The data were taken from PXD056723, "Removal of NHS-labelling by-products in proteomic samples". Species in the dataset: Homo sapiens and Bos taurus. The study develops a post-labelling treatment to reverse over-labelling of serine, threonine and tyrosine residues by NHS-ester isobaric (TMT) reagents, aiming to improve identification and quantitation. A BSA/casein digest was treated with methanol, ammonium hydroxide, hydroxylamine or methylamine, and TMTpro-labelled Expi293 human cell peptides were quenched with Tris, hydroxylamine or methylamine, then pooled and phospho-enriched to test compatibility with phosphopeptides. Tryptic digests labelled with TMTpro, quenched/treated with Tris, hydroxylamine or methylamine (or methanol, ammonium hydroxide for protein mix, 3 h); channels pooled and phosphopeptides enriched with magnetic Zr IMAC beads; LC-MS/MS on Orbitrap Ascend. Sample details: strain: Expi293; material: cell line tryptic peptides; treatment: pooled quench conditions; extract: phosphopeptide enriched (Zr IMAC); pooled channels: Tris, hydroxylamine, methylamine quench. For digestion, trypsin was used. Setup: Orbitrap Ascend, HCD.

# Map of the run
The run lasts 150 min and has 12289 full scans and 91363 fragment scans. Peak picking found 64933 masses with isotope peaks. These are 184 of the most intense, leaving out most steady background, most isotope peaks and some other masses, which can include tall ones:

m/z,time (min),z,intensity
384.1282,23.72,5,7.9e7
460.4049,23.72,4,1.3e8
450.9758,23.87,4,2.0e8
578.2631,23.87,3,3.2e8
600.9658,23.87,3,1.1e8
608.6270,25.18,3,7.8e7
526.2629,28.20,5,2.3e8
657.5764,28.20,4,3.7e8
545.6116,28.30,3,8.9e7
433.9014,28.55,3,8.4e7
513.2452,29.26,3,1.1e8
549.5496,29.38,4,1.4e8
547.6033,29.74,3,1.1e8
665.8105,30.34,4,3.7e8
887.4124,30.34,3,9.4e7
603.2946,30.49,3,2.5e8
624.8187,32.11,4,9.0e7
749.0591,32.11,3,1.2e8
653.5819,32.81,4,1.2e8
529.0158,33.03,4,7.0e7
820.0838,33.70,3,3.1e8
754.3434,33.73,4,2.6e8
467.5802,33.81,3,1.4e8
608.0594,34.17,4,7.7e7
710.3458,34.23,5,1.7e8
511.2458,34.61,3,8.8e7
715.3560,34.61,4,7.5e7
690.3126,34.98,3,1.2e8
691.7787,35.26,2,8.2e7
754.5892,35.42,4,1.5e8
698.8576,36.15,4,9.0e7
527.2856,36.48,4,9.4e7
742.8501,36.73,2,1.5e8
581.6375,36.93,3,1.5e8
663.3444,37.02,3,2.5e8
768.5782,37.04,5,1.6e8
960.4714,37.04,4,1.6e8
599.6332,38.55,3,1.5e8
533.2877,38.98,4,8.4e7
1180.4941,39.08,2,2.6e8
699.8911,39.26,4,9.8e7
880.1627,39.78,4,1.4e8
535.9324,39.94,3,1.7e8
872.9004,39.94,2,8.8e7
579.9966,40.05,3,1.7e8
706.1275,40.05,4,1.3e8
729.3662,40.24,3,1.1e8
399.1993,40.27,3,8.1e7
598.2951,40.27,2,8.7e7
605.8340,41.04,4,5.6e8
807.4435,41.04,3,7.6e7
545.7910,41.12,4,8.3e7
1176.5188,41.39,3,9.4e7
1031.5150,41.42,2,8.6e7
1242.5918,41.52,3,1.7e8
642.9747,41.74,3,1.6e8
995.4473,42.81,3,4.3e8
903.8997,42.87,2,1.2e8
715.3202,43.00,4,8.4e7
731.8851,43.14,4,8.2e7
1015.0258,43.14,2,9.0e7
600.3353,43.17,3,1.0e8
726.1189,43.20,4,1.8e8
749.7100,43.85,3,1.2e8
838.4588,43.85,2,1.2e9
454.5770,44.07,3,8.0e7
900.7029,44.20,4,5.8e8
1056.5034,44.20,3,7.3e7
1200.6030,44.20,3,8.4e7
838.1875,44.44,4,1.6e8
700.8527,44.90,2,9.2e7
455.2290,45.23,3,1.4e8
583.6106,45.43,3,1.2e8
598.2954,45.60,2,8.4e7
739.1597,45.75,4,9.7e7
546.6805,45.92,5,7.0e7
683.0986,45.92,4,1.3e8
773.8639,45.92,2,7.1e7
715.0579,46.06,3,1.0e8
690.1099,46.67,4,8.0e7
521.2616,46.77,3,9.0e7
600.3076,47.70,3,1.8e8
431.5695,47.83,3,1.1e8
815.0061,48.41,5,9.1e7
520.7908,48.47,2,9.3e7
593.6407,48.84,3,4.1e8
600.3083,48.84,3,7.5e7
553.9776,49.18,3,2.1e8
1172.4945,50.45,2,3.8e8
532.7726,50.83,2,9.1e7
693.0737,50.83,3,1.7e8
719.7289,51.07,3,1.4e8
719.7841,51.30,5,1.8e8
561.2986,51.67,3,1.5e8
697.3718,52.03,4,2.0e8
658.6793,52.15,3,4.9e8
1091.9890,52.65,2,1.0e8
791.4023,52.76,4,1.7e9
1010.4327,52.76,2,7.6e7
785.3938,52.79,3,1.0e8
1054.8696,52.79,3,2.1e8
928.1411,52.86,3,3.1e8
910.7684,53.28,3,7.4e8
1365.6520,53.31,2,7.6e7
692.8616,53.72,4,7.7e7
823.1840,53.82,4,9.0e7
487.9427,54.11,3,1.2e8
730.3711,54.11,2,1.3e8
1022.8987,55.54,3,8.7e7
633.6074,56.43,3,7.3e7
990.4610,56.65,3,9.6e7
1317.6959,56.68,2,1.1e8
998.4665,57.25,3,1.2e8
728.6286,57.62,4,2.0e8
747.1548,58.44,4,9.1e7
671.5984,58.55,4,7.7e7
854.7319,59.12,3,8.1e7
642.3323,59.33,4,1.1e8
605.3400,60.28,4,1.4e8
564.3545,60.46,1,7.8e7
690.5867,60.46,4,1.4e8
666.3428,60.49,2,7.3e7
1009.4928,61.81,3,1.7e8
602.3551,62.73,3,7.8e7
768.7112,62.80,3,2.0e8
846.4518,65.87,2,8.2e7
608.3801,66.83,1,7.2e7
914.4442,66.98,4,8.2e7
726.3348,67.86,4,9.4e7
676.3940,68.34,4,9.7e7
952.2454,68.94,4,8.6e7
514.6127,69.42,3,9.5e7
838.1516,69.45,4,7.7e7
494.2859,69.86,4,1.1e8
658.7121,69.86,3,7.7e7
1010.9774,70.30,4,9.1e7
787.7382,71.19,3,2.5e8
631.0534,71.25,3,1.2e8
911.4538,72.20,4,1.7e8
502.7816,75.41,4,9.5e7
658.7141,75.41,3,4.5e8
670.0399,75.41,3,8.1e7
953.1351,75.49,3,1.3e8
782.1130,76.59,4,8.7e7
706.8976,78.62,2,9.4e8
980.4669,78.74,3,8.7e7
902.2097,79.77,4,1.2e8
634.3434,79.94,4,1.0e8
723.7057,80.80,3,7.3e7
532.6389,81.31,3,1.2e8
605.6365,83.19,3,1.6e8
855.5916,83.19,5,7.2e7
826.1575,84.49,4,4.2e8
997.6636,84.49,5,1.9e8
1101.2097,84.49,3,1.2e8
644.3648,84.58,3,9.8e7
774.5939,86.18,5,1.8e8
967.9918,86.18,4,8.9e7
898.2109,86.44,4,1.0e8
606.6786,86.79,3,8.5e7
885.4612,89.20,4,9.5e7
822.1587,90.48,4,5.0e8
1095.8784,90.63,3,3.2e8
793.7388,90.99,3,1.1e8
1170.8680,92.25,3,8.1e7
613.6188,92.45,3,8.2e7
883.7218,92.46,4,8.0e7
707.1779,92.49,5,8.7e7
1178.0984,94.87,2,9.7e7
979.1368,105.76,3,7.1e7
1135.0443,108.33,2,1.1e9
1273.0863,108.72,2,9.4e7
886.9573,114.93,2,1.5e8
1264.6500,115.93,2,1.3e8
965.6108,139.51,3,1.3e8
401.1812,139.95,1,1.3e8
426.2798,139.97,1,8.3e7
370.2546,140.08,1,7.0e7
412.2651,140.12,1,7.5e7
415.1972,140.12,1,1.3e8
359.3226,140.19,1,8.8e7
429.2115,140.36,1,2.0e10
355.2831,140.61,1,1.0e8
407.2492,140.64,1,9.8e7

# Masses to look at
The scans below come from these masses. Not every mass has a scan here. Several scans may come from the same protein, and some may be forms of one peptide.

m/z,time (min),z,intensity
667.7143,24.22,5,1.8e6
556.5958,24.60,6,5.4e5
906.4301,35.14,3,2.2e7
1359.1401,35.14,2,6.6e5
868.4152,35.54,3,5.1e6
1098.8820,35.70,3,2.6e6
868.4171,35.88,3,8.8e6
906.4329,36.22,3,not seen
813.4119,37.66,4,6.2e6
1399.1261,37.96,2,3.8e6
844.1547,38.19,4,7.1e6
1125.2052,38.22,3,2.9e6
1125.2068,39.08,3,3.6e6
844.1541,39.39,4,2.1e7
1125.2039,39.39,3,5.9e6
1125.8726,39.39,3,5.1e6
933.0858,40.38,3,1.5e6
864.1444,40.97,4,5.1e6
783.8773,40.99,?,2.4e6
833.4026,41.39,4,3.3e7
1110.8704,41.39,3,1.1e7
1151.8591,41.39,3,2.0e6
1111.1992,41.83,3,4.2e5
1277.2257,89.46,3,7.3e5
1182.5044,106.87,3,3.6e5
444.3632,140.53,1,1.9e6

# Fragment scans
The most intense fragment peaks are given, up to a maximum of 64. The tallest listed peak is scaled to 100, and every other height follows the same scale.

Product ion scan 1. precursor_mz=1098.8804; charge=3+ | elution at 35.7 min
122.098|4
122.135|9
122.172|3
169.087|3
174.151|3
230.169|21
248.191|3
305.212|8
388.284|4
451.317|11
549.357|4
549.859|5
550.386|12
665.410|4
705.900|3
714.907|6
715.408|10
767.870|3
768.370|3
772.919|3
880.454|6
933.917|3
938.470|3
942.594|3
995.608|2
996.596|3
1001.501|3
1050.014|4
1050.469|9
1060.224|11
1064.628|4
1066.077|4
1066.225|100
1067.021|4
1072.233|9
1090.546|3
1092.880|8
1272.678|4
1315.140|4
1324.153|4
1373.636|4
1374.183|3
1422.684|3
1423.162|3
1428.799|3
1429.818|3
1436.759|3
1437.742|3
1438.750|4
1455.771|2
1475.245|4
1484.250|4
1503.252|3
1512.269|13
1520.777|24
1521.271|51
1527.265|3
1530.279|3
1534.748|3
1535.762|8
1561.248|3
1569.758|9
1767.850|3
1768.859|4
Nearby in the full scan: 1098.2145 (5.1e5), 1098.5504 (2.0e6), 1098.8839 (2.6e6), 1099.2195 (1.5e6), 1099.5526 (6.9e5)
Best candidate: [TMTpro]-SGK[TMTpro]NS[Phospho]QEDSEDSEDK[TMTpro]DVK[TMTpro] as its M+1 isotope
Probability: 85%
Other possibilities: something else, 15%
From: Nuclear ubiquitous casein and cyclin-dependent kinase substrate 1 (NUCKS1, Q9H1E3)
Fragment annotation: tag ion 305.212; y1 451.317; y4(2+) 549.357; y4(2+) iso1 549.859; y2 550.386; y3 665.410; y7-18(2+) 705.900; y7(2+) 714.907; y7(2+) iso1 715.408; b8(2+) 767.870; b8(2+) iso1 768.370; y10(2+) 880.454; b4 995.608; b5-98 1064.628; precursor-17(3+) 1092.880; b15(2+) 1315.140; y16-98(2+) 1374.183; y7 1428.799; b8-98 1436.759; b8 1534.748; b8 iso1 1535.762; b11-98 1767.850; b11-98 iso1 1768.859

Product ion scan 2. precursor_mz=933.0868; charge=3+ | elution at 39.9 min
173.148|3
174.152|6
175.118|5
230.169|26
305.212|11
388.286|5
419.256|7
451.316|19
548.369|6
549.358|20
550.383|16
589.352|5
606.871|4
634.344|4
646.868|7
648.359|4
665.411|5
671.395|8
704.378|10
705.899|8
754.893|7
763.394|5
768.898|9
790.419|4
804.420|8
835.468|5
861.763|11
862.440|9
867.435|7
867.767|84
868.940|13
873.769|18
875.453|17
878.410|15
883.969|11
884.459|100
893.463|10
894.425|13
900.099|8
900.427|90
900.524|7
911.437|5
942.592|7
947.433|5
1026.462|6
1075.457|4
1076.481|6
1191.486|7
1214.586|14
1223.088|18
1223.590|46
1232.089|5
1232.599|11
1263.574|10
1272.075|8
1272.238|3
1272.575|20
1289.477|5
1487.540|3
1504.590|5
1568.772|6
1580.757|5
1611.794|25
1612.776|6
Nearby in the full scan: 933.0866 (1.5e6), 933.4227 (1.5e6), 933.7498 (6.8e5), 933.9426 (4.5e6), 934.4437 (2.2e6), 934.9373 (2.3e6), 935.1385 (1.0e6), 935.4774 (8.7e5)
Best candidate: [TMTpro]-NSQEDS[Phospho]EDS[Phospho]EDK[TMTpro]DVK[TMTpro]
Probability: 99%
From: Nuclear ubiquitous casein and cyclin-dependent kinase substrate 1 (NUCKS1, Q9H1E3)
Fragment annotation: tag ion 305.212; b1 419.256; y1 451.316; y4(2+) 549.358; y2 550.383; y5(2+) 606.871; b3 634.344; y3 665.411; y6(2+) 671.395; y7-98(2+) 705.899; y7(2+) 754.893; b4 763.394; b5 878.410; precursor-98(3+) 900.427; y10-98(2+) 911.437; b6-98 947.433; b13-98(2+) 1075.457; b7-98 1076.481; b8-98 1191.486; b8 1289.477; b10-98 1487.540

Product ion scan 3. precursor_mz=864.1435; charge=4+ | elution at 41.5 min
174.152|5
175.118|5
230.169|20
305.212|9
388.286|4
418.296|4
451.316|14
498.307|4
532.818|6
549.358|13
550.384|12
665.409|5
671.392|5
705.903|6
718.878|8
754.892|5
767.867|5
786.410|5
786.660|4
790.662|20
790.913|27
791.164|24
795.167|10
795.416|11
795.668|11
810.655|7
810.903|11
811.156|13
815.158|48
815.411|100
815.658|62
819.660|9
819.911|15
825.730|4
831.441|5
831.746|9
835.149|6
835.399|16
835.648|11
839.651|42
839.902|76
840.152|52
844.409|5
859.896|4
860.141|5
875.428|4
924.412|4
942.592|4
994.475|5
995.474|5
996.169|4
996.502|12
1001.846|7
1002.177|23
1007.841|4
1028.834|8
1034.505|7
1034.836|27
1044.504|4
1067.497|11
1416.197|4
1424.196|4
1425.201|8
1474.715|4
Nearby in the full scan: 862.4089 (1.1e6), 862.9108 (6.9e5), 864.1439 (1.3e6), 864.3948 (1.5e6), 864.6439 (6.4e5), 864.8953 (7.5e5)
Compared with scan 2, this peptide measures about 656.31 Da heavier. Shared peaks include scan 2's y1, y2, y3, y4(2+), y6(2+) and y7(2+).
Best candidate: [TMTpro]-SGK[TMTpro]NS[Phospho]QEDS[Phospho]EDS[Phospho]EDK[TMTpro]DVK[TMTpro]
Probability: 75%
Other possibilities: [TMTpro]-S[Phospho]GK[TMTpro]NSQEDS[Phospho]EDS[Phospho]EDK[TMTpro]DVK[TMTpro], 10%
From: Nuclear ubiquitous casein and cyclin-dependent kinase substrate 1 (NUCKS1, Q9H1E3)
Fragment annotation (best match): tag ion 305.212; y1 451.316; b4(2+) 498.307; b5-98(2+) 532.818; y4(2+) 549.358; y2 550.384; y3 665.409; y6(2+) 671.392; y7-98(2+) 705.903; b8-98(2+) 718.878; y7(2+) 754.892; b8(2+) 767.867; precursor-98(4+) 839.651; precursor-98(4+) iso1 839.902; precursor-98(4+) iso2 840.152; precursor-17(4+) 859.896; precursor-17(4+) iso1 860.141; b11-98(2+) 924.412

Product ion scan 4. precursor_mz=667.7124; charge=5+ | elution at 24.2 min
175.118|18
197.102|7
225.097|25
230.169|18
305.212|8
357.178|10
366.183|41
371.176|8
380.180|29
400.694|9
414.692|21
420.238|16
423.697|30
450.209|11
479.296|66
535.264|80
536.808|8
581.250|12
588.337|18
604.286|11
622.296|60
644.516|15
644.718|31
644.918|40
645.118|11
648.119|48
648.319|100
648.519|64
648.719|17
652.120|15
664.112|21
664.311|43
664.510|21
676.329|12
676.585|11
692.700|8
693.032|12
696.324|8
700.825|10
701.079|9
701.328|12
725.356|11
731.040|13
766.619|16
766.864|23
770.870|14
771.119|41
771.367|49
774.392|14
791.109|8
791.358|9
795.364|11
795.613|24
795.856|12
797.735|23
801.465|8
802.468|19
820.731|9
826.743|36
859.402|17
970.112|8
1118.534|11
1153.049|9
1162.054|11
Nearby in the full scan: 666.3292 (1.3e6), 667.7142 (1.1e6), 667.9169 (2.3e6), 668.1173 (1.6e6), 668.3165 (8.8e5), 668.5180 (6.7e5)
Best candidate: [TMTpro]-DDSHSAEDS[Phospho]EDEK[TMTpro]EDHK[TMTpro]NVR
Probability: 50%
Other possibilities: [TMTpro]-DDSHS[Phospho]AEDSEDEK[TMTpro]EDHK[TMTpro]NVR, 45%
From: Nuclear ubiquitous casein and cyclin-dependent kinase substrate 1 (NUCKS1, Q9H1E3)
Fragment annotation (best match): y1 175.118; tag ion 305.212; b4-18(2+) 371.176; b4(2+) 380.180; b5-18(2+) 414.692; b1 420.238; b5(2+) 423.697; b6-18(2+) 450.209; y5(2+) 479.296; b2 535.264; y6(2+) 536.808; b8(2+) 581.250; y9(3+) 588.337; b3-18 604.286; b3 622.296; precursor-98(5+) 648.119; precursor-98(5+) iso1 648.319; precursor-98(5+) iso2 648.519; precursor-98(5+) iso3 648.719; precursor-18(5+) 664.112; precursor-17(5+) 664.311; precursor-17(5+) iso1 664.510; y12(3+) 725.356; y16(3+) 859.402

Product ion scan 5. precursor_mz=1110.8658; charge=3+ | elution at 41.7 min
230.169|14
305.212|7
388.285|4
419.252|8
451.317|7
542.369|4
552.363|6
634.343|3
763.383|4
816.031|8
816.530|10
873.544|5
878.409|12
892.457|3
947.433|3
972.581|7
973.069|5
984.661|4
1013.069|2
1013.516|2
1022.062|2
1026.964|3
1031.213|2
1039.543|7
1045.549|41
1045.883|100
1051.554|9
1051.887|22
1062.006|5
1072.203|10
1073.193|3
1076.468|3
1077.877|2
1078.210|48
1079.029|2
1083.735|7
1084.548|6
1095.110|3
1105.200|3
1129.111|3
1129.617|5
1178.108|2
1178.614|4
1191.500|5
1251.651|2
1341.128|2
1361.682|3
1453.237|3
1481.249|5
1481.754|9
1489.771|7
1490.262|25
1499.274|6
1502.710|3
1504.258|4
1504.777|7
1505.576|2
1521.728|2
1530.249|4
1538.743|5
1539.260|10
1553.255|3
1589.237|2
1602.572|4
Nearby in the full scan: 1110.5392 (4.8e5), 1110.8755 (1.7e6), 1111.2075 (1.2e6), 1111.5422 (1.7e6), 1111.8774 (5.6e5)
Compared with scan 2, the neutral mass is about 533.34 Da heavier. Shared peaks include scan 2's b1, b3, b4, b5 and y1. Shifted by that mass, divided by the ion's charge: scan 2's y2 to 1083.735 (y4 here), y4(2+) to 816.031 (y6(2+) here), y5(2+) to 873.544 (y7(2+) here).
Best candidate: [TMTpro]-NSQEDS[Phospho]EDS[Phospho]EDK[TMTpro]DVK[TMTpro]TK[TMTpro]
Probability: 99%
From: Nuclear ubiquitous casein and cyclin-dependent kinase substrate 1 (NUCKS1, Q9H1E3)
Fragment annotation: tag ion 305.212; b1 419.252; y1 451.317; y4(2+) 542.369; y2 552.363; b3 634.343; b4 763.383; y6(2+) 816.031; y6(2+) iso1 816.530; y7(2+) 873.544; b5 878.409; b6-98 947.433; y9-98(2+) 972.581; y3 984.661; b7-98 1076.468; precursor-98(3+) 1078.210; y4 1083.735; precursor-17(3+) 1105.200; y12-98(2+) 1178.108; y12-98(2+) iso1 1178.614; b8-98 1191.500; b15-98(2+) 1341.128; b11-98 1602.572

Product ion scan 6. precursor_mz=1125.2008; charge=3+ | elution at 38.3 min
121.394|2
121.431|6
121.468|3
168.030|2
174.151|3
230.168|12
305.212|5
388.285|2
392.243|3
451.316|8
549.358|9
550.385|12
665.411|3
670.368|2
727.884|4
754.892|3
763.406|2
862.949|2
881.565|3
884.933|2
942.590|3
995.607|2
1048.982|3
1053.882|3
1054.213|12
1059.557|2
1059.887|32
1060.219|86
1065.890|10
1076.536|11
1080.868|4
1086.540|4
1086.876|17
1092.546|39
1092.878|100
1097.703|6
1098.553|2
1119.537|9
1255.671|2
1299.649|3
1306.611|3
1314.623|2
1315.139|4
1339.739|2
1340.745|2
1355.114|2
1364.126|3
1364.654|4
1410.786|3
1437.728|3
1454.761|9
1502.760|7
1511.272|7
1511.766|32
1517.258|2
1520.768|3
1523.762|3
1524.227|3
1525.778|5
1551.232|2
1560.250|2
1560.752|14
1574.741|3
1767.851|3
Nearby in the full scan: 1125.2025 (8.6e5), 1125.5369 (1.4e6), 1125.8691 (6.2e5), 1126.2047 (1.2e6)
Relative to scan 2, the neutral mass is about 576.34 Da heavier. Recurring here: that scan's y1, y2, y3, y4(2+) and y7(2+). Moved by the same mass: scan 2's b1 to 995.607 (b4 here), b4 to 1339.739 (b7 here), b5 to 1454.761 (b8 here).
Best candidate: [TMTpro]-SGK[TMTpro]NSQEDS[Phospho]EDS[Phospho]EDK[TMTpro]DVK[TMTpro]
Probability: 99%
From: Nuclear ubiquitous casein and cyclin-dependent kinase substrate 1 (NUCKS1, Q9H1E3)
Fragment annotation: tag ion 305.212; b1 392.243; y1 451.316; y4(2+) 549.358; y2 550.385; y3 665.411; b7(2+) 670.368; b8(2+) 727.884; y7(2+) 754.892; b3 881.565; b4 995.607; precursor-98(3+) 1092.546; precursor-98(3+) iso1 1092.878; y4 1097.703; precursor-17(3+) 1119.537; b7 1339.739; b7 iso1 1340.745; y7-98 1410.786; b8-17 1437.728; b8 1454.761; b11-98 1767.851

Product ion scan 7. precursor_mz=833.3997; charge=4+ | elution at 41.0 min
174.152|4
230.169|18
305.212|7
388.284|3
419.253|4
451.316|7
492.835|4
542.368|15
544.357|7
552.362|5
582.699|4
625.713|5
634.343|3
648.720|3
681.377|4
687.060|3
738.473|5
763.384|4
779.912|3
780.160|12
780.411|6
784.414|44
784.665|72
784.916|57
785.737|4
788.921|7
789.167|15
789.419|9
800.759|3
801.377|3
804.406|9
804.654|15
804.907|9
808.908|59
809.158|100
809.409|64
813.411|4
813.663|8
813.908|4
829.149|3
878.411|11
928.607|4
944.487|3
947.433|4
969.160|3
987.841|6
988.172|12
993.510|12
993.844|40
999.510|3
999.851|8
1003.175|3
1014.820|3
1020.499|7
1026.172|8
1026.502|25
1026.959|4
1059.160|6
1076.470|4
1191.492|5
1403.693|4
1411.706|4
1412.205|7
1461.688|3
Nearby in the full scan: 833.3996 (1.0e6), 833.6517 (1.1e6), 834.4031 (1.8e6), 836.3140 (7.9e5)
Same neutral mass as scan 5, at another charge. Shared peaks include scan 5's b1, b3, b4, b5, y1, y2 and y4(2+).
Best candidate: [TMTpro]-NSQEDS[Phospho]EDS[Phospho]EDK[TMTpro]DVK[TMTpro]TK[TMTpro]
Probability: 99%
From: Nuclear ubiquitous casein and cyclin-dependent kinase substrate 1 (NUCKS1, Q9H1E3)
Fragment annotation: tag ion 305.212; b1 419.253; y1 451.316; y3(2+) 492.835; y4(2+) 542.368; y6(3+) 544.357; y2 552.362; y7(3+) 582.699; y8(3+) 625.713; b3 634.343; y9(3+) 681.377; b4 763.384; precursor-98(4+) 808.908; precursor-98(4+) iso1 809.158; precursor-98(4+) iso2 809.409; precursor-17(4+) 829.149; b5 878.411; b6-98 947.433; b7-98 1076.470; b8-98 1191.492

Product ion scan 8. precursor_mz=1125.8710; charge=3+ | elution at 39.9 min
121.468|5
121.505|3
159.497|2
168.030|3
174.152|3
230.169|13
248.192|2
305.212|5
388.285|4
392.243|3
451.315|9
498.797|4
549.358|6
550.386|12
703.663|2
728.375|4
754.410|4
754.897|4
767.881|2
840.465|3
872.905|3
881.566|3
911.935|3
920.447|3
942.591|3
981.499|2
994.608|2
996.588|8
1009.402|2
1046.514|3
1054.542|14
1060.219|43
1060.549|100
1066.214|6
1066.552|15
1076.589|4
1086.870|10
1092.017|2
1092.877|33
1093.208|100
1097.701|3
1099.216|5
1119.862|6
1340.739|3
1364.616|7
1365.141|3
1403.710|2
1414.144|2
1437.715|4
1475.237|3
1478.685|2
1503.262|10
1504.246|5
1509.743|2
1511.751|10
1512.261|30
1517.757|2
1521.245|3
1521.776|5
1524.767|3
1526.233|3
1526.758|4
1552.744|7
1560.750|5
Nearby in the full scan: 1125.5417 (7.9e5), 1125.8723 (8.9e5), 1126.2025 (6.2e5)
Best candidate: [TMTpro]-SGK[TMTpro]N[Deamidated]S[Phospho]QEDSEDS[Phospho]EDK[TMTpro]DVK[TMTpro] as its M+1 isotope
Probability: 70%
Other possibilities: something else, 30%
From: Nuclear ubiquitous casein and cyclin-dependent kinase substrate 1 (NUCKS1, Q9H1E3), if the peptide is right
Fragment annotation: tag ion 305.212; b1 392.243; y1 451.315; b4(2+) 498.797; y4(2+) 549.358; y2 550.386; y7(2+) 754.897; b3 881.566; y10-17(2+) 911.935; y10(2+) 920.447; b4 996.588; precursor-98(3+) 1092.877; precursor-98(3+) iso1 1093.208; y4 1097.701; precursor-17(3+) 1119.862; b8-98 1437.715; b9-98 1524.767

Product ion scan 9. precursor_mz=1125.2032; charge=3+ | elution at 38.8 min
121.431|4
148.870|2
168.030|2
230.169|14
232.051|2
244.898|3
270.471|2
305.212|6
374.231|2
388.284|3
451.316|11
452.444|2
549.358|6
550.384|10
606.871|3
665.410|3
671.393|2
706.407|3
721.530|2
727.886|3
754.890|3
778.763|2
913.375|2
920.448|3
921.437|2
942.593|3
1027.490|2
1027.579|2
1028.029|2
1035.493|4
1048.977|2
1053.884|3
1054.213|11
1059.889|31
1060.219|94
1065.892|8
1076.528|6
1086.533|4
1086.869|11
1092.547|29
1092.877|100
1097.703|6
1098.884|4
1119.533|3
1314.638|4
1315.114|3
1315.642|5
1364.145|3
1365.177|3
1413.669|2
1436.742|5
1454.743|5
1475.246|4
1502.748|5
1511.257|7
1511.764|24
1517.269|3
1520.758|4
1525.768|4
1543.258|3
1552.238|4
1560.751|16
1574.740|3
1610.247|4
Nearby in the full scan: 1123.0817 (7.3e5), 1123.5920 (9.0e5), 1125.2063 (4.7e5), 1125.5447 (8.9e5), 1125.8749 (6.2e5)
Same precursor as scan 6. Recurring here: that scan's b8(2+), y1, y2, y3, y4, y4(2+) and y7(2+).
Best candidate: [TMTpro]-SGK[TMTpro]NSQEDS[Phospho]EDS[Phospho]EDK[TMTpro]DVK[TMTpro]
Probability: 65%
Other possibilities: [TMTpro]-S[Phospho]GK[TMTpro]NSQEDSEDS[Phospho]EDK[TMTpro]DVK[TMTpro], 10%; [TMTpro]-SGK[TMTpro]NS[Phospho]QEDSEDS[Phospho]EDK[TMTpro]DVK[TMTpro], 10%; something else, 15%
From: Nuclear ubiquitous casein and cyclin-dependent kinase substrate 1 (NUCKS1, Q9H1E3)
Fragment annotation (best match): tag ion 305.212; y1 451.316; y4(2+) 549.358; y2 550.384; y5(2+) 606.871; y3 665.410; y6(2+) 671.393; b8(2+) 727.886; y7(2+) 754.890; precursor-98(3+) 1092.547; precursor-98(3+) iso1 1092.877; y4 1097.703; precursor-17(3+) 1119.533; b8-18 1436.742

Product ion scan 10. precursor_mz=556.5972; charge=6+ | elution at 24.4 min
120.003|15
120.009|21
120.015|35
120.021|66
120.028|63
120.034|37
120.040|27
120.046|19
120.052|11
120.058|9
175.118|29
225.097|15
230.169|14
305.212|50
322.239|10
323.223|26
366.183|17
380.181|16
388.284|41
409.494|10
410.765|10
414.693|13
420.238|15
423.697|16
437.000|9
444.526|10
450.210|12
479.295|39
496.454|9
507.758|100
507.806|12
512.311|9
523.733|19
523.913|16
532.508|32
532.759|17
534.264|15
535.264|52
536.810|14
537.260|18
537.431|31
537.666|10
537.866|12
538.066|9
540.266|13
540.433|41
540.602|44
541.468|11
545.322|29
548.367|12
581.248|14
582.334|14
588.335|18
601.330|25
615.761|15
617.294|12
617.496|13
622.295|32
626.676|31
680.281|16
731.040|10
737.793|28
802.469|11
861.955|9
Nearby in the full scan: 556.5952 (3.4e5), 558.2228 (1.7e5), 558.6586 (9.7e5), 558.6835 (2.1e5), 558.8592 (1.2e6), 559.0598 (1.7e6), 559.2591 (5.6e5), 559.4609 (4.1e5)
Best candidate: [TMTpro]-DDSHSAEDS[Phospho]EDEK[TMTpro]EDHK[TMTpro]NVR
Probability: 85%
Other possibilities: [TMTpro]-DDSHS[Phospho]AEDSEDEK[TMTpro]EDHK[TMTpro]NVR, 15%
From: Nuclear ubiquitous casein and cyclin-dependent kinase substrate 1 (NUCKS1, Q9H1E3)
Fragment annotation (best match): y1 175.118; tag ion 305.212; b4(2+) 380.181; y4(2+) 410.765; b5-18(2+) 414.693; b1 420.238; b5(2+) 423.697; b6-18(2+) 450.210; y5(2+) 479.295; b7(2+) 523.733; b2 535.264; y6(2+) 536.810; precursor-98(6+) 540.266; precursor-98(6+) iso1 540.433; precursor-98(6+) iso2 540.602; y8(3+) 545.322; b8(2+) 581.248; y9(3+) 588.335; y7(2+) 601.330; b9-98(2+) 615.761; b3 622.295; y10(3+) 626.676; b10-98(2+) 680.281; b11-98(2+) 737.793

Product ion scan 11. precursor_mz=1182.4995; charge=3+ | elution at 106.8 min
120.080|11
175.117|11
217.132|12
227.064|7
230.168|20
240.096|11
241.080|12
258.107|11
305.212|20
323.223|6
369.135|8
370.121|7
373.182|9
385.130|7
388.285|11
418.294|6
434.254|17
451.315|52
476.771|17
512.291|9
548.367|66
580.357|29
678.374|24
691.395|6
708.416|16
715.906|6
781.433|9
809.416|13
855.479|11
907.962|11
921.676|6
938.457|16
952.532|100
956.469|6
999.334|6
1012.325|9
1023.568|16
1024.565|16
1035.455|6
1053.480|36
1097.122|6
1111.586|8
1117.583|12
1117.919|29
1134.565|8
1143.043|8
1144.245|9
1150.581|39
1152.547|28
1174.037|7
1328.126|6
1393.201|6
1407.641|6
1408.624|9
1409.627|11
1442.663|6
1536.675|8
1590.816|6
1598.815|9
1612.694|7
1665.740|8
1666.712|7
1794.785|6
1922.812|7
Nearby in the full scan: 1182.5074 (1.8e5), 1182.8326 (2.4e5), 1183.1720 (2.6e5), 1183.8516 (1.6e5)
Best candidate: [TMTpro]-EMLMEDVGS[Phospho]EEEQEEEDEAPFQEK[TMTpro]
Probability: 99%
From: Nuclear ubiquitous casein and cyclin-dependent kinase substrate 1 (NUCKS1, Q9H1E3)
Fragment annotation: Imm-F 120.080; internal EQ-18 240.096; internal EQ 258.107; tag ion 305.212; internal PFQ 373.182; b1 434.254; y1 451.315; y5(2+) 476.771; y6(2+) 512.291; y2 580.357; b3 678.374; y3-17 691.395; y3 708.416; b4 809.416; y4 855.479; b5 938.457; y5 952.532; y6 1023.568; y6 iso1 1024.565; b6 1053.480; b7 1152.547; b10-98 1407.641; b11-98 1536.675; b14-98 1922.812

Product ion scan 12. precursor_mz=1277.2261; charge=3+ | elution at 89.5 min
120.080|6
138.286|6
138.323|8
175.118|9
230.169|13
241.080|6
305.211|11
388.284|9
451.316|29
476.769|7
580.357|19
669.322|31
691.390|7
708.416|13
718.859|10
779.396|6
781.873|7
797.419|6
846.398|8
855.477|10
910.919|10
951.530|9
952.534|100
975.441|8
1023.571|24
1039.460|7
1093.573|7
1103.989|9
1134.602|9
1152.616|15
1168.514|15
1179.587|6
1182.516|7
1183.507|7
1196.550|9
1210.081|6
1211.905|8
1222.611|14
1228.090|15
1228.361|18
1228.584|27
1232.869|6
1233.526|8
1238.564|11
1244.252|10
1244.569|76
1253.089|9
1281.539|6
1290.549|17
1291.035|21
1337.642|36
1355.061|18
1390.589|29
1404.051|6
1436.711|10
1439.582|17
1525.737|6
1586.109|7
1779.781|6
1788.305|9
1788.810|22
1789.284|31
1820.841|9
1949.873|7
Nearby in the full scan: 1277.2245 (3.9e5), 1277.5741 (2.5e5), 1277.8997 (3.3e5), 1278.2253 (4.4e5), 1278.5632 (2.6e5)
Relative to scan 11, this peptide measures about 284.18 Da heavier. Recurring here: that scan's y1, y2, y3, y4, y5, y5(2+) and y6. Moved by the same mass: scan 11's b4 to 1093.573 (b6 here), b5 to 1222.611 (b7 here), b6 to 1337.642 (b8 here), b7 to 1436.711 (b9 here).
Best candidate: [TMTpro]-QREMLMEDVGS[Phospho]EEEQEEEDEAPFQEK[TMTpro]
Probability: 99%
From: Nuclear ubiquitous casein and cyclin-dependent kinase substrate 1 (NUCKS1, Q9H1E3)
Fragment annotation: Imm-F 120.080; tag ion 305.211; y1 451.316; y5(2+) 476.769; y2 580.357; b8(2+) 669.322; y3-17 691.390; y3 708.416; b9(2+) 718.859; b11-98(2+) 781.873; b12-98(2+) 846.398; y4 855.477; b13-98(2+) 910.919; y5 952.534; b14-98(2+) 975.441; y6 1023.571; b15-98(2+) 1039.460; b6 1093.573; b16-98(2+) 1103.989; y7-18 1134.602; y7 1152.616; b17-98(2+) 1168.514; b7 1222.611; precursor-98(3+) 1244.569; b19-98(2+) 1290.549; b8 1337.642; b20-98(2+) 1355.061; b21-98(2+) 1390.589; b20(2+) 1404.051; b9 1436.711; b21(2+) 1439.582; y10 1525.737; b13-98 1820.841; b14-98 1949.873

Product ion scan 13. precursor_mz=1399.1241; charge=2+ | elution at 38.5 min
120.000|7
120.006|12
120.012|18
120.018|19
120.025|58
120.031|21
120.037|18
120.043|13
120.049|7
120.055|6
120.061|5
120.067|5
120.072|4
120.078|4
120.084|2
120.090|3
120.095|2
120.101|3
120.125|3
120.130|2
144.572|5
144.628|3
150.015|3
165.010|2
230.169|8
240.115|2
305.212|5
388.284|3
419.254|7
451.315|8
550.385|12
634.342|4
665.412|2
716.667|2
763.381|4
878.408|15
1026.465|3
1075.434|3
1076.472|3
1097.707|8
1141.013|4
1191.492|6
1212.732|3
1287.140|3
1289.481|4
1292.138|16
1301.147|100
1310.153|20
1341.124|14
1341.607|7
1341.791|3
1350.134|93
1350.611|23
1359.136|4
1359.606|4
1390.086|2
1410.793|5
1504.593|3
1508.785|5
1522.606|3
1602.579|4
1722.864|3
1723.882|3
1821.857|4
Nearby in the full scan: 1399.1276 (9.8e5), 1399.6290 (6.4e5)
The same neutral mass as scan 2, at another charge. Shared peaks include that scan's b1, b3, b4, b5, b8, y1, y2 and y3.
Best candidate: [TMTpro]-NSQEDS[Phospho]EDS[Phospho]EDK[TMTpro]DVK[TMTpro]
Probability: 99%
From: Nuclear ubiquitous casein and cyclin-dependent kinase substrate 1 (NUCKS1, Q9H1E3)
Fragment annotation: tag ion 305.212; b1 419.254; y1 451.315; y2 550.385; b3 634.342; y3 665.412; b4 763.381; b5 878.408; b13-98(2+) 1075.434; b7-98 1076.472; y4 1097.707; y14-98(2+) 1141.013; b8-98 1191.492; y5 1212.732; b8 1289.481; y6 1341.791; precursor-98(2+) 1350.134; y7-98 1410.793; y7 1508.785; b11-98 1602.579; y10-98 1821.857

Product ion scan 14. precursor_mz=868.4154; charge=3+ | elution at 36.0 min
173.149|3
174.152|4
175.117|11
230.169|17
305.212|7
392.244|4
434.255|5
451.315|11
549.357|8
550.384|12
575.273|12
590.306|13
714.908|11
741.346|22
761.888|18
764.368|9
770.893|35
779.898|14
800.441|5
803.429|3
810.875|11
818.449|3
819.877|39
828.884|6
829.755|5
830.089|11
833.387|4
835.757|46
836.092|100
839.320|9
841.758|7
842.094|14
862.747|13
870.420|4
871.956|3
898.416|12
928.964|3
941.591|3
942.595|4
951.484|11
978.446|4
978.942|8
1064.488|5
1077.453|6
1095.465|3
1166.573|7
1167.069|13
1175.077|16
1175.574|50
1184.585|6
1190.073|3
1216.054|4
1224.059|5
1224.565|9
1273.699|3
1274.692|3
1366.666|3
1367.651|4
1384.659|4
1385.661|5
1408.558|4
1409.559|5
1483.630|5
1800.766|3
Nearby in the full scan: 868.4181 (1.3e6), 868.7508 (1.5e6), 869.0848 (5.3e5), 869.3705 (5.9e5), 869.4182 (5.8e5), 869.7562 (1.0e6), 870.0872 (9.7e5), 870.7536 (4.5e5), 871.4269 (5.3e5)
Relative to scan 2, the neutral mass is about 194.01 Da lighter. Recurring here: that scan's y1, y2 and y4(2+).
Best candidate: [TMTpro]-SQEDS[Phospho]EDSEDK[TMTpro]DVK[TMTpro]
Probability: 95%
From: Nuclear ubiquitous casein and cyclin-dependent kinase substrate 1 (NUCKS1, Q9H1E3)
Fragment annotation: tag ion 305.212; b1 392.244; y1 451.315; y4(2+) 549.357; y2 550.384; y7(2+) 714.908; b4 764.368; b5-98 833.387; precursor-98(3+) 835.757; precursor-98(3+) iso1 836.092; precursor-17(3+) 862.747; y11-98(2+) 928.964; b12-98(2+) 978.446; b12-98(2+) iso1 978.942; b7-98 1077.453; b10-98 1408.558; b10-98 iso1 1409.559

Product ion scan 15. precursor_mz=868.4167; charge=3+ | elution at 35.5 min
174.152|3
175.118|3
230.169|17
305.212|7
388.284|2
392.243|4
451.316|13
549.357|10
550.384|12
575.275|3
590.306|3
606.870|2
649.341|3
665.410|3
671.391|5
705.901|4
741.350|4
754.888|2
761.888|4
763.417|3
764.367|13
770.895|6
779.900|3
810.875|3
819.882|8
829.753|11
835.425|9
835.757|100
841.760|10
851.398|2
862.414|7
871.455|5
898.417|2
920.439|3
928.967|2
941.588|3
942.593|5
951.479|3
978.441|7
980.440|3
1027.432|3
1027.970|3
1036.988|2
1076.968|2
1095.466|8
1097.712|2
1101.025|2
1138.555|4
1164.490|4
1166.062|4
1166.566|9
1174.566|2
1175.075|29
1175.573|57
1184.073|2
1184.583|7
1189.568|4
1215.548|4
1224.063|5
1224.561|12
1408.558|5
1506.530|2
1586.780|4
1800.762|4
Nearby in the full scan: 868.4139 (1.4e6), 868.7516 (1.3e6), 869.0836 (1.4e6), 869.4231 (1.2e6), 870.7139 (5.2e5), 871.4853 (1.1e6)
Same precursor as scan 14. A modification may sit on another residue here, which would move the fragments between the two sites. Recurring here: that scan's b1, b4, y1, y2 and y4(2+).
Best candidate: [TMTpro]-SQEDSEDS[Phospho]EDK[TMTpro]DVK[TMTpro]
Probability: 99%
From: Nuclear ubiquitous casein and cyclin-dependent kinase substrate 1 (NUCKS1, Q9H1E3)
Fragment annotation: tag ion 305.212; b1 392.243; y1 451.316; y4(2+) 549.357; y2 550.384; y5(2+) 606.870; b3 649.341; y3 665.410; y6(2+) 671.391; y7-98(2+) 705.901; y7(2+) 754.888; y8-98(2+) 763.417; b4 764.367; precursor-98(3+) 835.757; b5 851.398; precursor-18(3+) 862.414; y10-98(2+) 871.455; y10(2+) 920.439; y11-98(2+) 928.967; b12-98(2+) 978.441; b6 980.440; b12(2+) 1027.432; b13-98(2+) 1027.970; b13(2+) 1076.968; b7 1095.466; y4 1097.712; b8-98 1164.490; b10-98 1408.558; b10 1506.530

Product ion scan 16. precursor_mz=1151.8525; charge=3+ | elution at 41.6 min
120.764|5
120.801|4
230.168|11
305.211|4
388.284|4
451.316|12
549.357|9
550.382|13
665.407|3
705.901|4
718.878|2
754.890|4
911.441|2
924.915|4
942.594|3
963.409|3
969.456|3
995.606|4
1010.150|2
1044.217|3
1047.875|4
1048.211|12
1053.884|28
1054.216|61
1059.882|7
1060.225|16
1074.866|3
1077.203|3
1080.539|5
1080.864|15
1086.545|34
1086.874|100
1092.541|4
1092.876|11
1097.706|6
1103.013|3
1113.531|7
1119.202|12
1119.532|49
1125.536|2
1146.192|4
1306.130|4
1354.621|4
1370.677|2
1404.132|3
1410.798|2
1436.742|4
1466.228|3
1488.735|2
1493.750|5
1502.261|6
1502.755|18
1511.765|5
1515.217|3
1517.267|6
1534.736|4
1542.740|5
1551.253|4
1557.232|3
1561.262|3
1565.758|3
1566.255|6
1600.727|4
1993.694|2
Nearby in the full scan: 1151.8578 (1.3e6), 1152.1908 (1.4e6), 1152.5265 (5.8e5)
Against scan 6, the neutral mass is about 79.96 Da heavier. Recurring here: scan 6's b4, y1, y2, y3, y4, y4(2+) and y7(2+). Shifted by that mass: scan 6's b8 to 1534.736.
Best candidate: [TMTpro]-SGK[TMTpro]NS[Phospho]QEDS[Phospho]EDS[Phospho]EDK[TMTpro]DVK[TMTpro]
Probability: 85%
Other possibilities: something else, 15%
From: Nuclear ubiquitous casein and cyclin-dependent kinase substrate 1 (NUCKS1, Q9H1E3)
Fragment annotation: tag ion 305.211; y1 451.316; y4(2+) 549.357; y2 550.382; y3 665.407; y7-98(2+) 705.901; b8-98(2+) 718.878; y7(2+) 754.890; y10-98(2+) 911.441; b4 995.606; y4 1097.706; precursor-98(3+) 1119.202; precursor-17(3+) 1146.192; y7-98 1410.798; b8-98 1436.742; b8 1534.736

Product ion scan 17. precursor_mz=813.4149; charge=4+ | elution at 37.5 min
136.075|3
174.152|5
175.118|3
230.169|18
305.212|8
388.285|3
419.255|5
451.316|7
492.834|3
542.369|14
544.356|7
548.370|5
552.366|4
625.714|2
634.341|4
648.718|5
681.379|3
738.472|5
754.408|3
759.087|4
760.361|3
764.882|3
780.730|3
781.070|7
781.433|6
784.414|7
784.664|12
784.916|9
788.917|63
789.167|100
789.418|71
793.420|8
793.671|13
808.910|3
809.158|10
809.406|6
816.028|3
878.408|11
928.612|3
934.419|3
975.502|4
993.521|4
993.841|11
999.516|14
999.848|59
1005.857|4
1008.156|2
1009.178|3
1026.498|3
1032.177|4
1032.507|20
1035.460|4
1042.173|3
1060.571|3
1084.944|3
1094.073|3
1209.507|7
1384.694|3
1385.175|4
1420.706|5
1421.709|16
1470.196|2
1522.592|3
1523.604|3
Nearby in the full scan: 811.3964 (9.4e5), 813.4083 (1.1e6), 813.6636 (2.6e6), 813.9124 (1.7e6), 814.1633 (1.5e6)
Compared with scan 7, this peptide measures about 79.94 Da lighter. Shared peaks include that scan's b5, y1, y2, y3(2+), y4(2+), y6(3+), y8(3+) and y9(3+).
Best candidate: [TMTpro]-NSQEDSEDS[Phospho]EDK[TMTpro]DVK[TMTpro]TK[TMTpro]
Probability: 85%
Other possibilities: [TMTpro]-NSQEDS[Phospho]EDSEDK[TMTpro]DVK[TMTpro]TK[TMTpro], 10%
From: Nuclear ubiquitous casein and cyclin-dependent kinase substrate 1 (NUCKS1, Q9H1E3)
Fragment annotation (best match): tag ion 305.212; b1 419.255; y1 451.316; y3(2+) 492.834; y4(2+) 542.369; y6(3+) 544.356; y2 552.366; y8(3+) 625.714; b3 634.341; y9(3+) 681.379; precursor-98(4+) 788.917; precursor-98(4+) iso1 789.167; precursor-98(4+) iso2 789.418; precursor-18(4+) 808.910; precursor-17(4+) 809.158; precursor-17(4+) iso1 809.406; y6(2+) 816.028; b5 878.408; b13-98(2+) 1035.460; b8 1209.507; b11-98 1522.592; b11-98 iso1 1523.604

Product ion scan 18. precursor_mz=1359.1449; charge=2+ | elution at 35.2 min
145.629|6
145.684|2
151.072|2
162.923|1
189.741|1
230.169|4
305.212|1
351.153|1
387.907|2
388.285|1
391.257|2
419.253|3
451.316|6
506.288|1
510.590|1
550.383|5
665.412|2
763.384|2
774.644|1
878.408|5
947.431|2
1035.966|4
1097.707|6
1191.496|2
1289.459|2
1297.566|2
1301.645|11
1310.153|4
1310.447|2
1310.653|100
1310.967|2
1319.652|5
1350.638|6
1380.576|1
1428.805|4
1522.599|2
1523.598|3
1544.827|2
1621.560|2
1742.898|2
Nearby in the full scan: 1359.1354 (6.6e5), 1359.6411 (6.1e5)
Against scan 13, the neutral mass is about 79.96 Da lighter. Shared peaks include that scan's b1, b4, b5, y1, y2, y3 and y4. Shifted by that mass: scan 13's y7 to 1428.805.
Best candidate: [TMTpro]-NSQEDS[Phospho]EDSEDK[TMTpro]DVK[TMTpro]
Probability: 99%
From: Nuclear ubiquitous casein and cyclin-dependent kinase substrate 1 (NUCKS1, Q9H1E3)
Fragment annotation: tag ion 305.212; a1 391.257; b1 419.253; y1 451.316; b2 506.288; y2 550.383; y3 665.412; b4 763.384; b5 878.408; b6-98 947.431; y4 1097.707; b8-98 1191.496; precursor-98(2+) 1310.153; precursor-17(2+) 1350.638; y7 1428.805; b11-98 1522.599; b11-98 iso1 1523.598

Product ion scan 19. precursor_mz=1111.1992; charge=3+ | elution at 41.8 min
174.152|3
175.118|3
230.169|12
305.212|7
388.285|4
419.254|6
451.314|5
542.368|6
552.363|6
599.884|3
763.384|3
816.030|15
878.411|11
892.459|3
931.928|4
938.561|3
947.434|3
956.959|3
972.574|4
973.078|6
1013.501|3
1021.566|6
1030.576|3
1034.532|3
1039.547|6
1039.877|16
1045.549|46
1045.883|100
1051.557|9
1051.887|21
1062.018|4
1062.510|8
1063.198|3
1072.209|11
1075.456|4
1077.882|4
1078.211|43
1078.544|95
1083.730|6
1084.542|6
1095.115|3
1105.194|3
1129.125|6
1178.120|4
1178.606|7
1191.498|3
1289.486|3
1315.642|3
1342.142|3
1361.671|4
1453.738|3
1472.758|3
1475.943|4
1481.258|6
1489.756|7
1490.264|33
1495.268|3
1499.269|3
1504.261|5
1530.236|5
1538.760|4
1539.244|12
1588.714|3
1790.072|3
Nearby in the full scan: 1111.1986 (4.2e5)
Best candidate: [TMTpro]-NSQEDS[Phospho]EDS[Phospho]EDK[TMTpro]DVK[TMTpro]TK[TMTpro] as its M+1 isotope
Probability: 99%
From: Nuclear ubiquitous casein and cyclin-dependent kinase substrate 1 (NUCKS1, Q9H1E3)
Fragment annotation: tag ion 305.212; b1 419.254; y1 451.314; y4(2+) 542.368; y2 552.363; y5(2+) 599.884; b4 763.384; y6(2+) 816.030; b5 878.411; b6-98 947.434; y9-98(2+) 972.574; y9-98(2+) iso1 973.078; y9(2+) 1021.566; b13-98(2+) 1075.456; precursor-98(3+) 1078.211; precursor-98(3+) iso1 1078.544; y4 1083.730; precursor-17(3+) 1105.194; b8-98 1191.498; b8 1289.486

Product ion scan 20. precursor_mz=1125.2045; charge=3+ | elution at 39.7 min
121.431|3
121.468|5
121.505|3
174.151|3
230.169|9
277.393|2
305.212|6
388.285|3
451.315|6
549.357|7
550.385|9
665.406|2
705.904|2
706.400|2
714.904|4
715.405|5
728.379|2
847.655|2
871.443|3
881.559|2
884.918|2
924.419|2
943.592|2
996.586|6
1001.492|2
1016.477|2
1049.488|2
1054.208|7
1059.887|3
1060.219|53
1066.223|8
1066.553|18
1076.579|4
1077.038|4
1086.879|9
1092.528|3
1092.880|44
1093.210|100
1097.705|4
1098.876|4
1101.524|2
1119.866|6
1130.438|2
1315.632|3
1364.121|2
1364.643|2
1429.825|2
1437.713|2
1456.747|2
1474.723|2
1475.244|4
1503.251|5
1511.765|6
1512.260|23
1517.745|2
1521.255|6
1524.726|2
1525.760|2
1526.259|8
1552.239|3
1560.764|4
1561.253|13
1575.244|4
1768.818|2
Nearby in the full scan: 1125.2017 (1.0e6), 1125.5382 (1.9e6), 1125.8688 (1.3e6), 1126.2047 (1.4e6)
The same precursor as scan 6. A modification may sit on another residue here, which would move the fragments between the two sites. The peaks in common include scan 6's b3, y1, y2, y3, y4 and y4(2+).
Best candidate: [TMTpro]-SGK[TMTpro]NS[Phospho]QEDS[Phospho]EDSEDK[TMTpro]DVK[TMTpro]
Probability: 70%
Other possibilities: [TMTpro]-SGK[TMTpro]NS[Phospho]QEDSEDS[Phospho]EDK[TMTpro]DVK[TMTpro], 15%; something else, 15%
From: Nuclear ubiquitous casein and cyclin-dependent kinase substrate 1 (NUCKS1, Q9H1E3)
Fragment annotation (best match): tag ion 305.212; y1 451.315; y4(2+) 549.357; y2 550.385; y3 665.406; y7-18(2+) 705.904; y7-17(2+) 706.400; y7(2+) 714.904; y7(2+) iso1 715.405; y10-98(2+) 871.443; b3 881.559; b11-98(2+) 924.419; precursor-98(3+) 1092.528; y4 1097.705; b14-17(2+) 1130.438

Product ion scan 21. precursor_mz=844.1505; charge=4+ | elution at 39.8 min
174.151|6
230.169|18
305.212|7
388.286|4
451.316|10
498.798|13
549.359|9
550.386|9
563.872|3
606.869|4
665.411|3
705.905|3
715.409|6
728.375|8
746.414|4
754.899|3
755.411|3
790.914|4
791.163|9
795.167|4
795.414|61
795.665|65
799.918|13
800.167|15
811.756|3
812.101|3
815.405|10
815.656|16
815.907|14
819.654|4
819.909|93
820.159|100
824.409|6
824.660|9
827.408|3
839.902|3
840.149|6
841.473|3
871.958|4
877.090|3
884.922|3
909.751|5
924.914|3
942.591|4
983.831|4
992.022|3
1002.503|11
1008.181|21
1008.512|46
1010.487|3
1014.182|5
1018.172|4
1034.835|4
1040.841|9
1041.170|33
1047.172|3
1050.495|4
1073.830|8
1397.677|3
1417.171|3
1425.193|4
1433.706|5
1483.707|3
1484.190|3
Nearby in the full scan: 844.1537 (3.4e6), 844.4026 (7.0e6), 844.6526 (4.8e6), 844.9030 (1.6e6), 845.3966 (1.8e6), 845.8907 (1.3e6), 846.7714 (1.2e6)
Best candidate: [TMTpro]-SGK[TMTpro]NSQEDS[Phospho]EDS[Phospho]EDK[TMTpro]DVK[TMTpro]
Probability: 45%
Other possibilities: [TMTpro]-SGK[TMTpro]NS[Phospho]QEDSEDS[Phospho]EDK[TMTpro]DVK[TMTpro], 30%; [TMTpro]-S[Phospho]GK[TMTpro]NSQEDSEDS[Phospho]EDK[TMTpro]DVK[TMTpro], 10%; something else, 15%
From: Nuclear ubiquitous casein and cyclin-dependent kinase substrate 1 (NUCKS1, Q9H1E3)
Fragment annotation (best match): tag ion 305.212; y1 451.316; y4(2+) 549.359; y2 550.386; y5(2+) 606.869; y3 665.411; y7-98(2+) 705.905; y7(2+) 754.899; precursor-98(4+) 819.654; precursor-17(4+) 839.902; precursor-17(4+) iso1 840.149; b11-17(2+) 924.914

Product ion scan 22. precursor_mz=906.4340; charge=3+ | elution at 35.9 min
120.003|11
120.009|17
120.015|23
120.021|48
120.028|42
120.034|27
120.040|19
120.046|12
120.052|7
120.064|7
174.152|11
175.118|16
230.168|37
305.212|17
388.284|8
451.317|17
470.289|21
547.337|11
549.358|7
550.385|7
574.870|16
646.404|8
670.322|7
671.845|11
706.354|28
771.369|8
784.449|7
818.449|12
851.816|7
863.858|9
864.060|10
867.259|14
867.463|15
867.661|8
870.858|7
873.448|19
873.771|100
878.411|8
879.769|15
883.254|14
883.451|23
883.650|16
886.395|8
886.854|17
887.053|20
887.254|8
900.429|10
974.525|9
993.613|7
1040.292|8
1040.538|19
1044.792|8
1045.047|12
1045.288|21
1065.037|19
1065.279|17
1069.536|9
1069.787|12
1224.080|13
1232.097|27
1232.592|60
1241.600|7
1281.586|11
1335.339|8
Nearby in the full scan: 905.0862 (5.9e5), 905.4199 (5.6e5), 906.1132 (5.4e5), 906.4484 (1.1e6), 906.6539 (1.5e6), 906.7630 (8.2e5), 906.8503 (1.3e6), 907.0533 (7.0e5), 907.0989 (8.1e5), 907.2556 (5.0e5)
The same neutral mass as scan 18, in a different charge state. Recurring here: that scan's b5, y1 and y2.
Best candidate: [TMTpro]-NSQEDS[Phospho]EDSEDK[TMTpro]DVK[TMTpro]
Probability: 55%
Other possibilities: [TMTpro]-NSQEDSEDS[Phospho]EDK[TMTpro]DVK[TMTpro], 25%; [TMTpro]-NS[Phospho]QEDSEDSEDK[TMTpro]DVK[TMTpro], 10%
From: Nuclear ubiquitous casein and cyclin-dependent kinase substrate 1 (NUCKS1, Q9H1E3)
Fragment annotation (best match): tag ion 305.212; y1 451.317; y4(2+) 549.358; y2 550.385; precursor-98(3+) 873.771; b5 878.411; precursor-18(3+) 900.429

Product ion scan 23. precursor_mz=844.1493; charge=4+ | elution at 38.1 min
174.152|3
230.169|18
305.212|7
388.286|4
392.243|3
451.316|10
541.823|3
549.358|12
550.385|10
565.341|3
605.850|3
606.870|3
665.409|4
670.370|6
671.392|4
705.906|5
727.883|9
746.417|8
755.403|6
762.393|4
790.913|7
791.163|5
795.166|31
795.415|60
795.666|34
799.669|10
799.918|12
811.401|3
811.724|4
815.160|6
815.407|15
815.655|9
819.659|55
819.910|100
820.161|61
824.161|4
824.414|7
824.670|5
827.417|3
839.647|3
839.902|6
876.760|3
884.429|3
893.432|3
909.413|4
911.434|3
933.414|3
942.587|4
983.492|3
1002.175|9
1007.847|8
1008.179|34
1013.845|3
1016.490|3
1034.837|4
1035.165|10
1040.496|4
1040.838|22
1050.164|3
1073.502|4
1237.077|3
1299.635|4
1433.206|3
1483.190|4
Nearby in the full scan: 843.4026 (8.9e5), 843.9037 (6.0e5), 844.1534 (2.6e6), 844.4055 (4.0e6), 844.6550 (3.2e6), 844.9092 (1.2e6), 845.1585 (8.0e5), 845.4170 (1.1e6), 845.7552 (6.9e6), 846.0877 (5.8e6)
Same neutral mass as scan 6, in a different charge state and at about the same time. Shared peaks include that scan's b1, b7(2+), b8(2+), y1, y2, y3 and y4(2+).
Best candidate: [TMTpro]-SGK[TMTpro]NSQEDS[Phospho]EDS[Phospho]EDK[TMTpro]DVK[TMTpro]
Probability: 99%
From: Nuclear ubiquitous casein and cyclin-dependent kinase substrate 1 (NUCKS1, Q9H1E3)
Fragment annotation: tag ion 305.212; b1 392.243; y1 451.316; b5(2+) 541.823; y4(2+) 549.358; y2 550.385; b6(2+) 605.850; y5(2+) 606.870; y3 665.409; b7(2+) 670.370; y6(2+) 671.392; y7-98(2+) 705.906; b8(2+) 727.883; b9-98(2+) 762.393; precursor-98(4+) 819.659; precursor-98(4+) iso1 819.910; precursor-98(4+) iso2 820.161; precursor-18(4+) 839.647; precursor-17(4+) 839.902; b11-98(2+) 884.429; y10-98(2+) 911.434; b11(2+) 933.414

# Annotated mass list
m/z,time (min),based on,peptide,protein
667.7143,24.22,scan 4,[TMTpro]-DDSHSAEDS[Phospho]EDEK[TMTpro]EDHK[TMTpro]NVR (site uncertain),NUCKS1
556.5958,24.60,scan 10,[TMTpro]-DDSHSAEDS[Phospho]EDEK[TMTpro]EDHK[TMTpro]NVR (site uncertain),NUCKS1
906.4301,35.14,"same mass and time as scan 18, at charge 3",[TMTpro]-NSQEDS[Phospho]EDSEDK[TMTpro]DVK[TMTpro],NUCKS1
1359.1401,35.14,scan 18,[TMTpro]-NSQEDS[Phospho]EDSEDK[TMTpro]DVK[TMTpro],NUCKS1
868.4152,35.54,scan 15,[TMTpro]-SQEDSEDS[Phospho]EDK[TMTpro]DVK[TMTpro],NUCKS1
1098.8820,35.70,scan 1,[TMTpro]-SGK[TMTpro]NS[Phospho]QEDSEDSEDK[TMTpro]DVK[TMTpro] as its M+1 isotope,NUCKS1
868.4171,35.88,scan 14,[TMTpro]-SQEDS[Phospho]EDSEDK[TMTpro]DVK[TMTpro],NUCKS1
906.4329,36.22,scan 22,[TMTpro]-NSQEDS[Phospho]EDSEDK[TMTpro]DVK[TMTpro] (site uncertain),NUCKS1
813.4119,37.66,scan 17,[TMTpro]-NSQEDSEDS[Phospho]EDK[TMTpro]DVK[TMTpro]TK[TMTpro] (site uncertain),NUCKS1
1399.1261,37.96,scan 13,[TMTpro]-NSQEDS[Phospho]EDS[Phospho]EDK[TMTpro]DVK[TMTpro],NUCKS1
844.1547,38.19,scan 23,[TMTpro]-SGK[TMTpro]NSQEDS[Phospho]EDS[Phospho]EDK[TMTpro]DVK[TMTpro],NUCKS1
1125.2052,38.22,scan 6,[TMTpro]-SGK[TMTpro]NSQEDS[Phospho]EDS[Phospho]EDK[TMTpro]DVK[TMTpro],NUCKS1
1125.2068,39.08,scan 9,[TMTpro]-SGK[TMTpro]NSQEDS[Phospho]EDS[Phospho]EDK[TMTpro]DVK[TMTpro] (site uncertain),NUCKS1
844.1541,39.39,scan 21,[TMTpro]-SGK[TMTpro]NSQEDS[Phospho]EDS[Phospho]EDK[TMTpro]DVK[TMTpro] (site uncertain),NUCKS1
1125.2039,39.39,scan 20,[TMTpro]-SGK[TMTpro]NS[Phospho]QEDS[Phospho]EDSEDK[TMTpro]DVK[TMTpro] (site uncertain),NUCKS1
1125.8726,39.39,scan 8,[TMTpro]-SGK[TMTpro]N[Deamidated]S[Phospho]QEDSEDS[Phospho]EDK[TMTpro]DVK[TMTpro] as its M+1 isotope (uncertain),"NUCKS1, if the peptide is right"
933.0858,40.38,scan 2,[TMTpro]-NSQEDS[Phospho]EDS[Phospho]EDK[TMTpro]DVK[TMTpro],NUCKS1
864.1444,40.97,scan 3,[TMTpro]-SGK[TMTpro]NS[Phospho]QEDS[Phospho]EDS[Phospho]EDK[TMTpro]DVK[TMTpro] (site uncertain),NUCKS1
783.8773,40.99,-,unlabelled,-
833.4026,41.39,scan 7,[TMTpro]-NSQEDS[Phospho]EDS[Phospho]EDK[TMTpro]DVK[TMTpro]TK[TMTpro],NUCKS1
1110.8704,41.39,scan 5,[TMTpro]-NSQEDS[Phospho]EDS[Phospho]EDK[TMTpro]DVK[TMTpro]TK[TMTpro],NUCKS1
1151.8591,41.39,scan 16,[TMTpro]-SGK[TMTpro]NS[Phospho]QEDS[Phospho]EDS[Phospho]EDK[TMTpro]DVK[TMTpro],NUCKS1
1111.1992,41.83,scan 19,[TMTpro]-NSQEDS[Phospho]EDS[Phospho]EDK[TMTpro]DVK[TMTpro]TK[TMTpro] as its M+1 isotope,NUCKS1
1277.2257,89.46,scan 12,[TMTpro]-QREMLMEDVGS[Phospho]EEEQEEEDEAPFQEK[TMTpro],NUCKS1
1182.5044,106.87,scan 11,[TMTpro]-EMLMEDVGS[Phospho]EEEQEEEDEAPFQEK[TMTpro],NUCKS1
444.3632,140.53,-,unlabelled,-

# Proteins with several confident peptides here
- Scans 1, 2, 3, 4, 5, 6, 7, 9, 10, 11, 12, 13, 14, 15, 16, 17, 18, 19, 20, 21, 22 and 23: 7 peptides of Nuclear ubiquitous casein and cyclin-dependent kinase substrate 1 (NUCKS1, Q9H1E3). These scans cover residues 50-69, 71-90 and 103-128 of its 243 residues. Scan 8 may belong here too.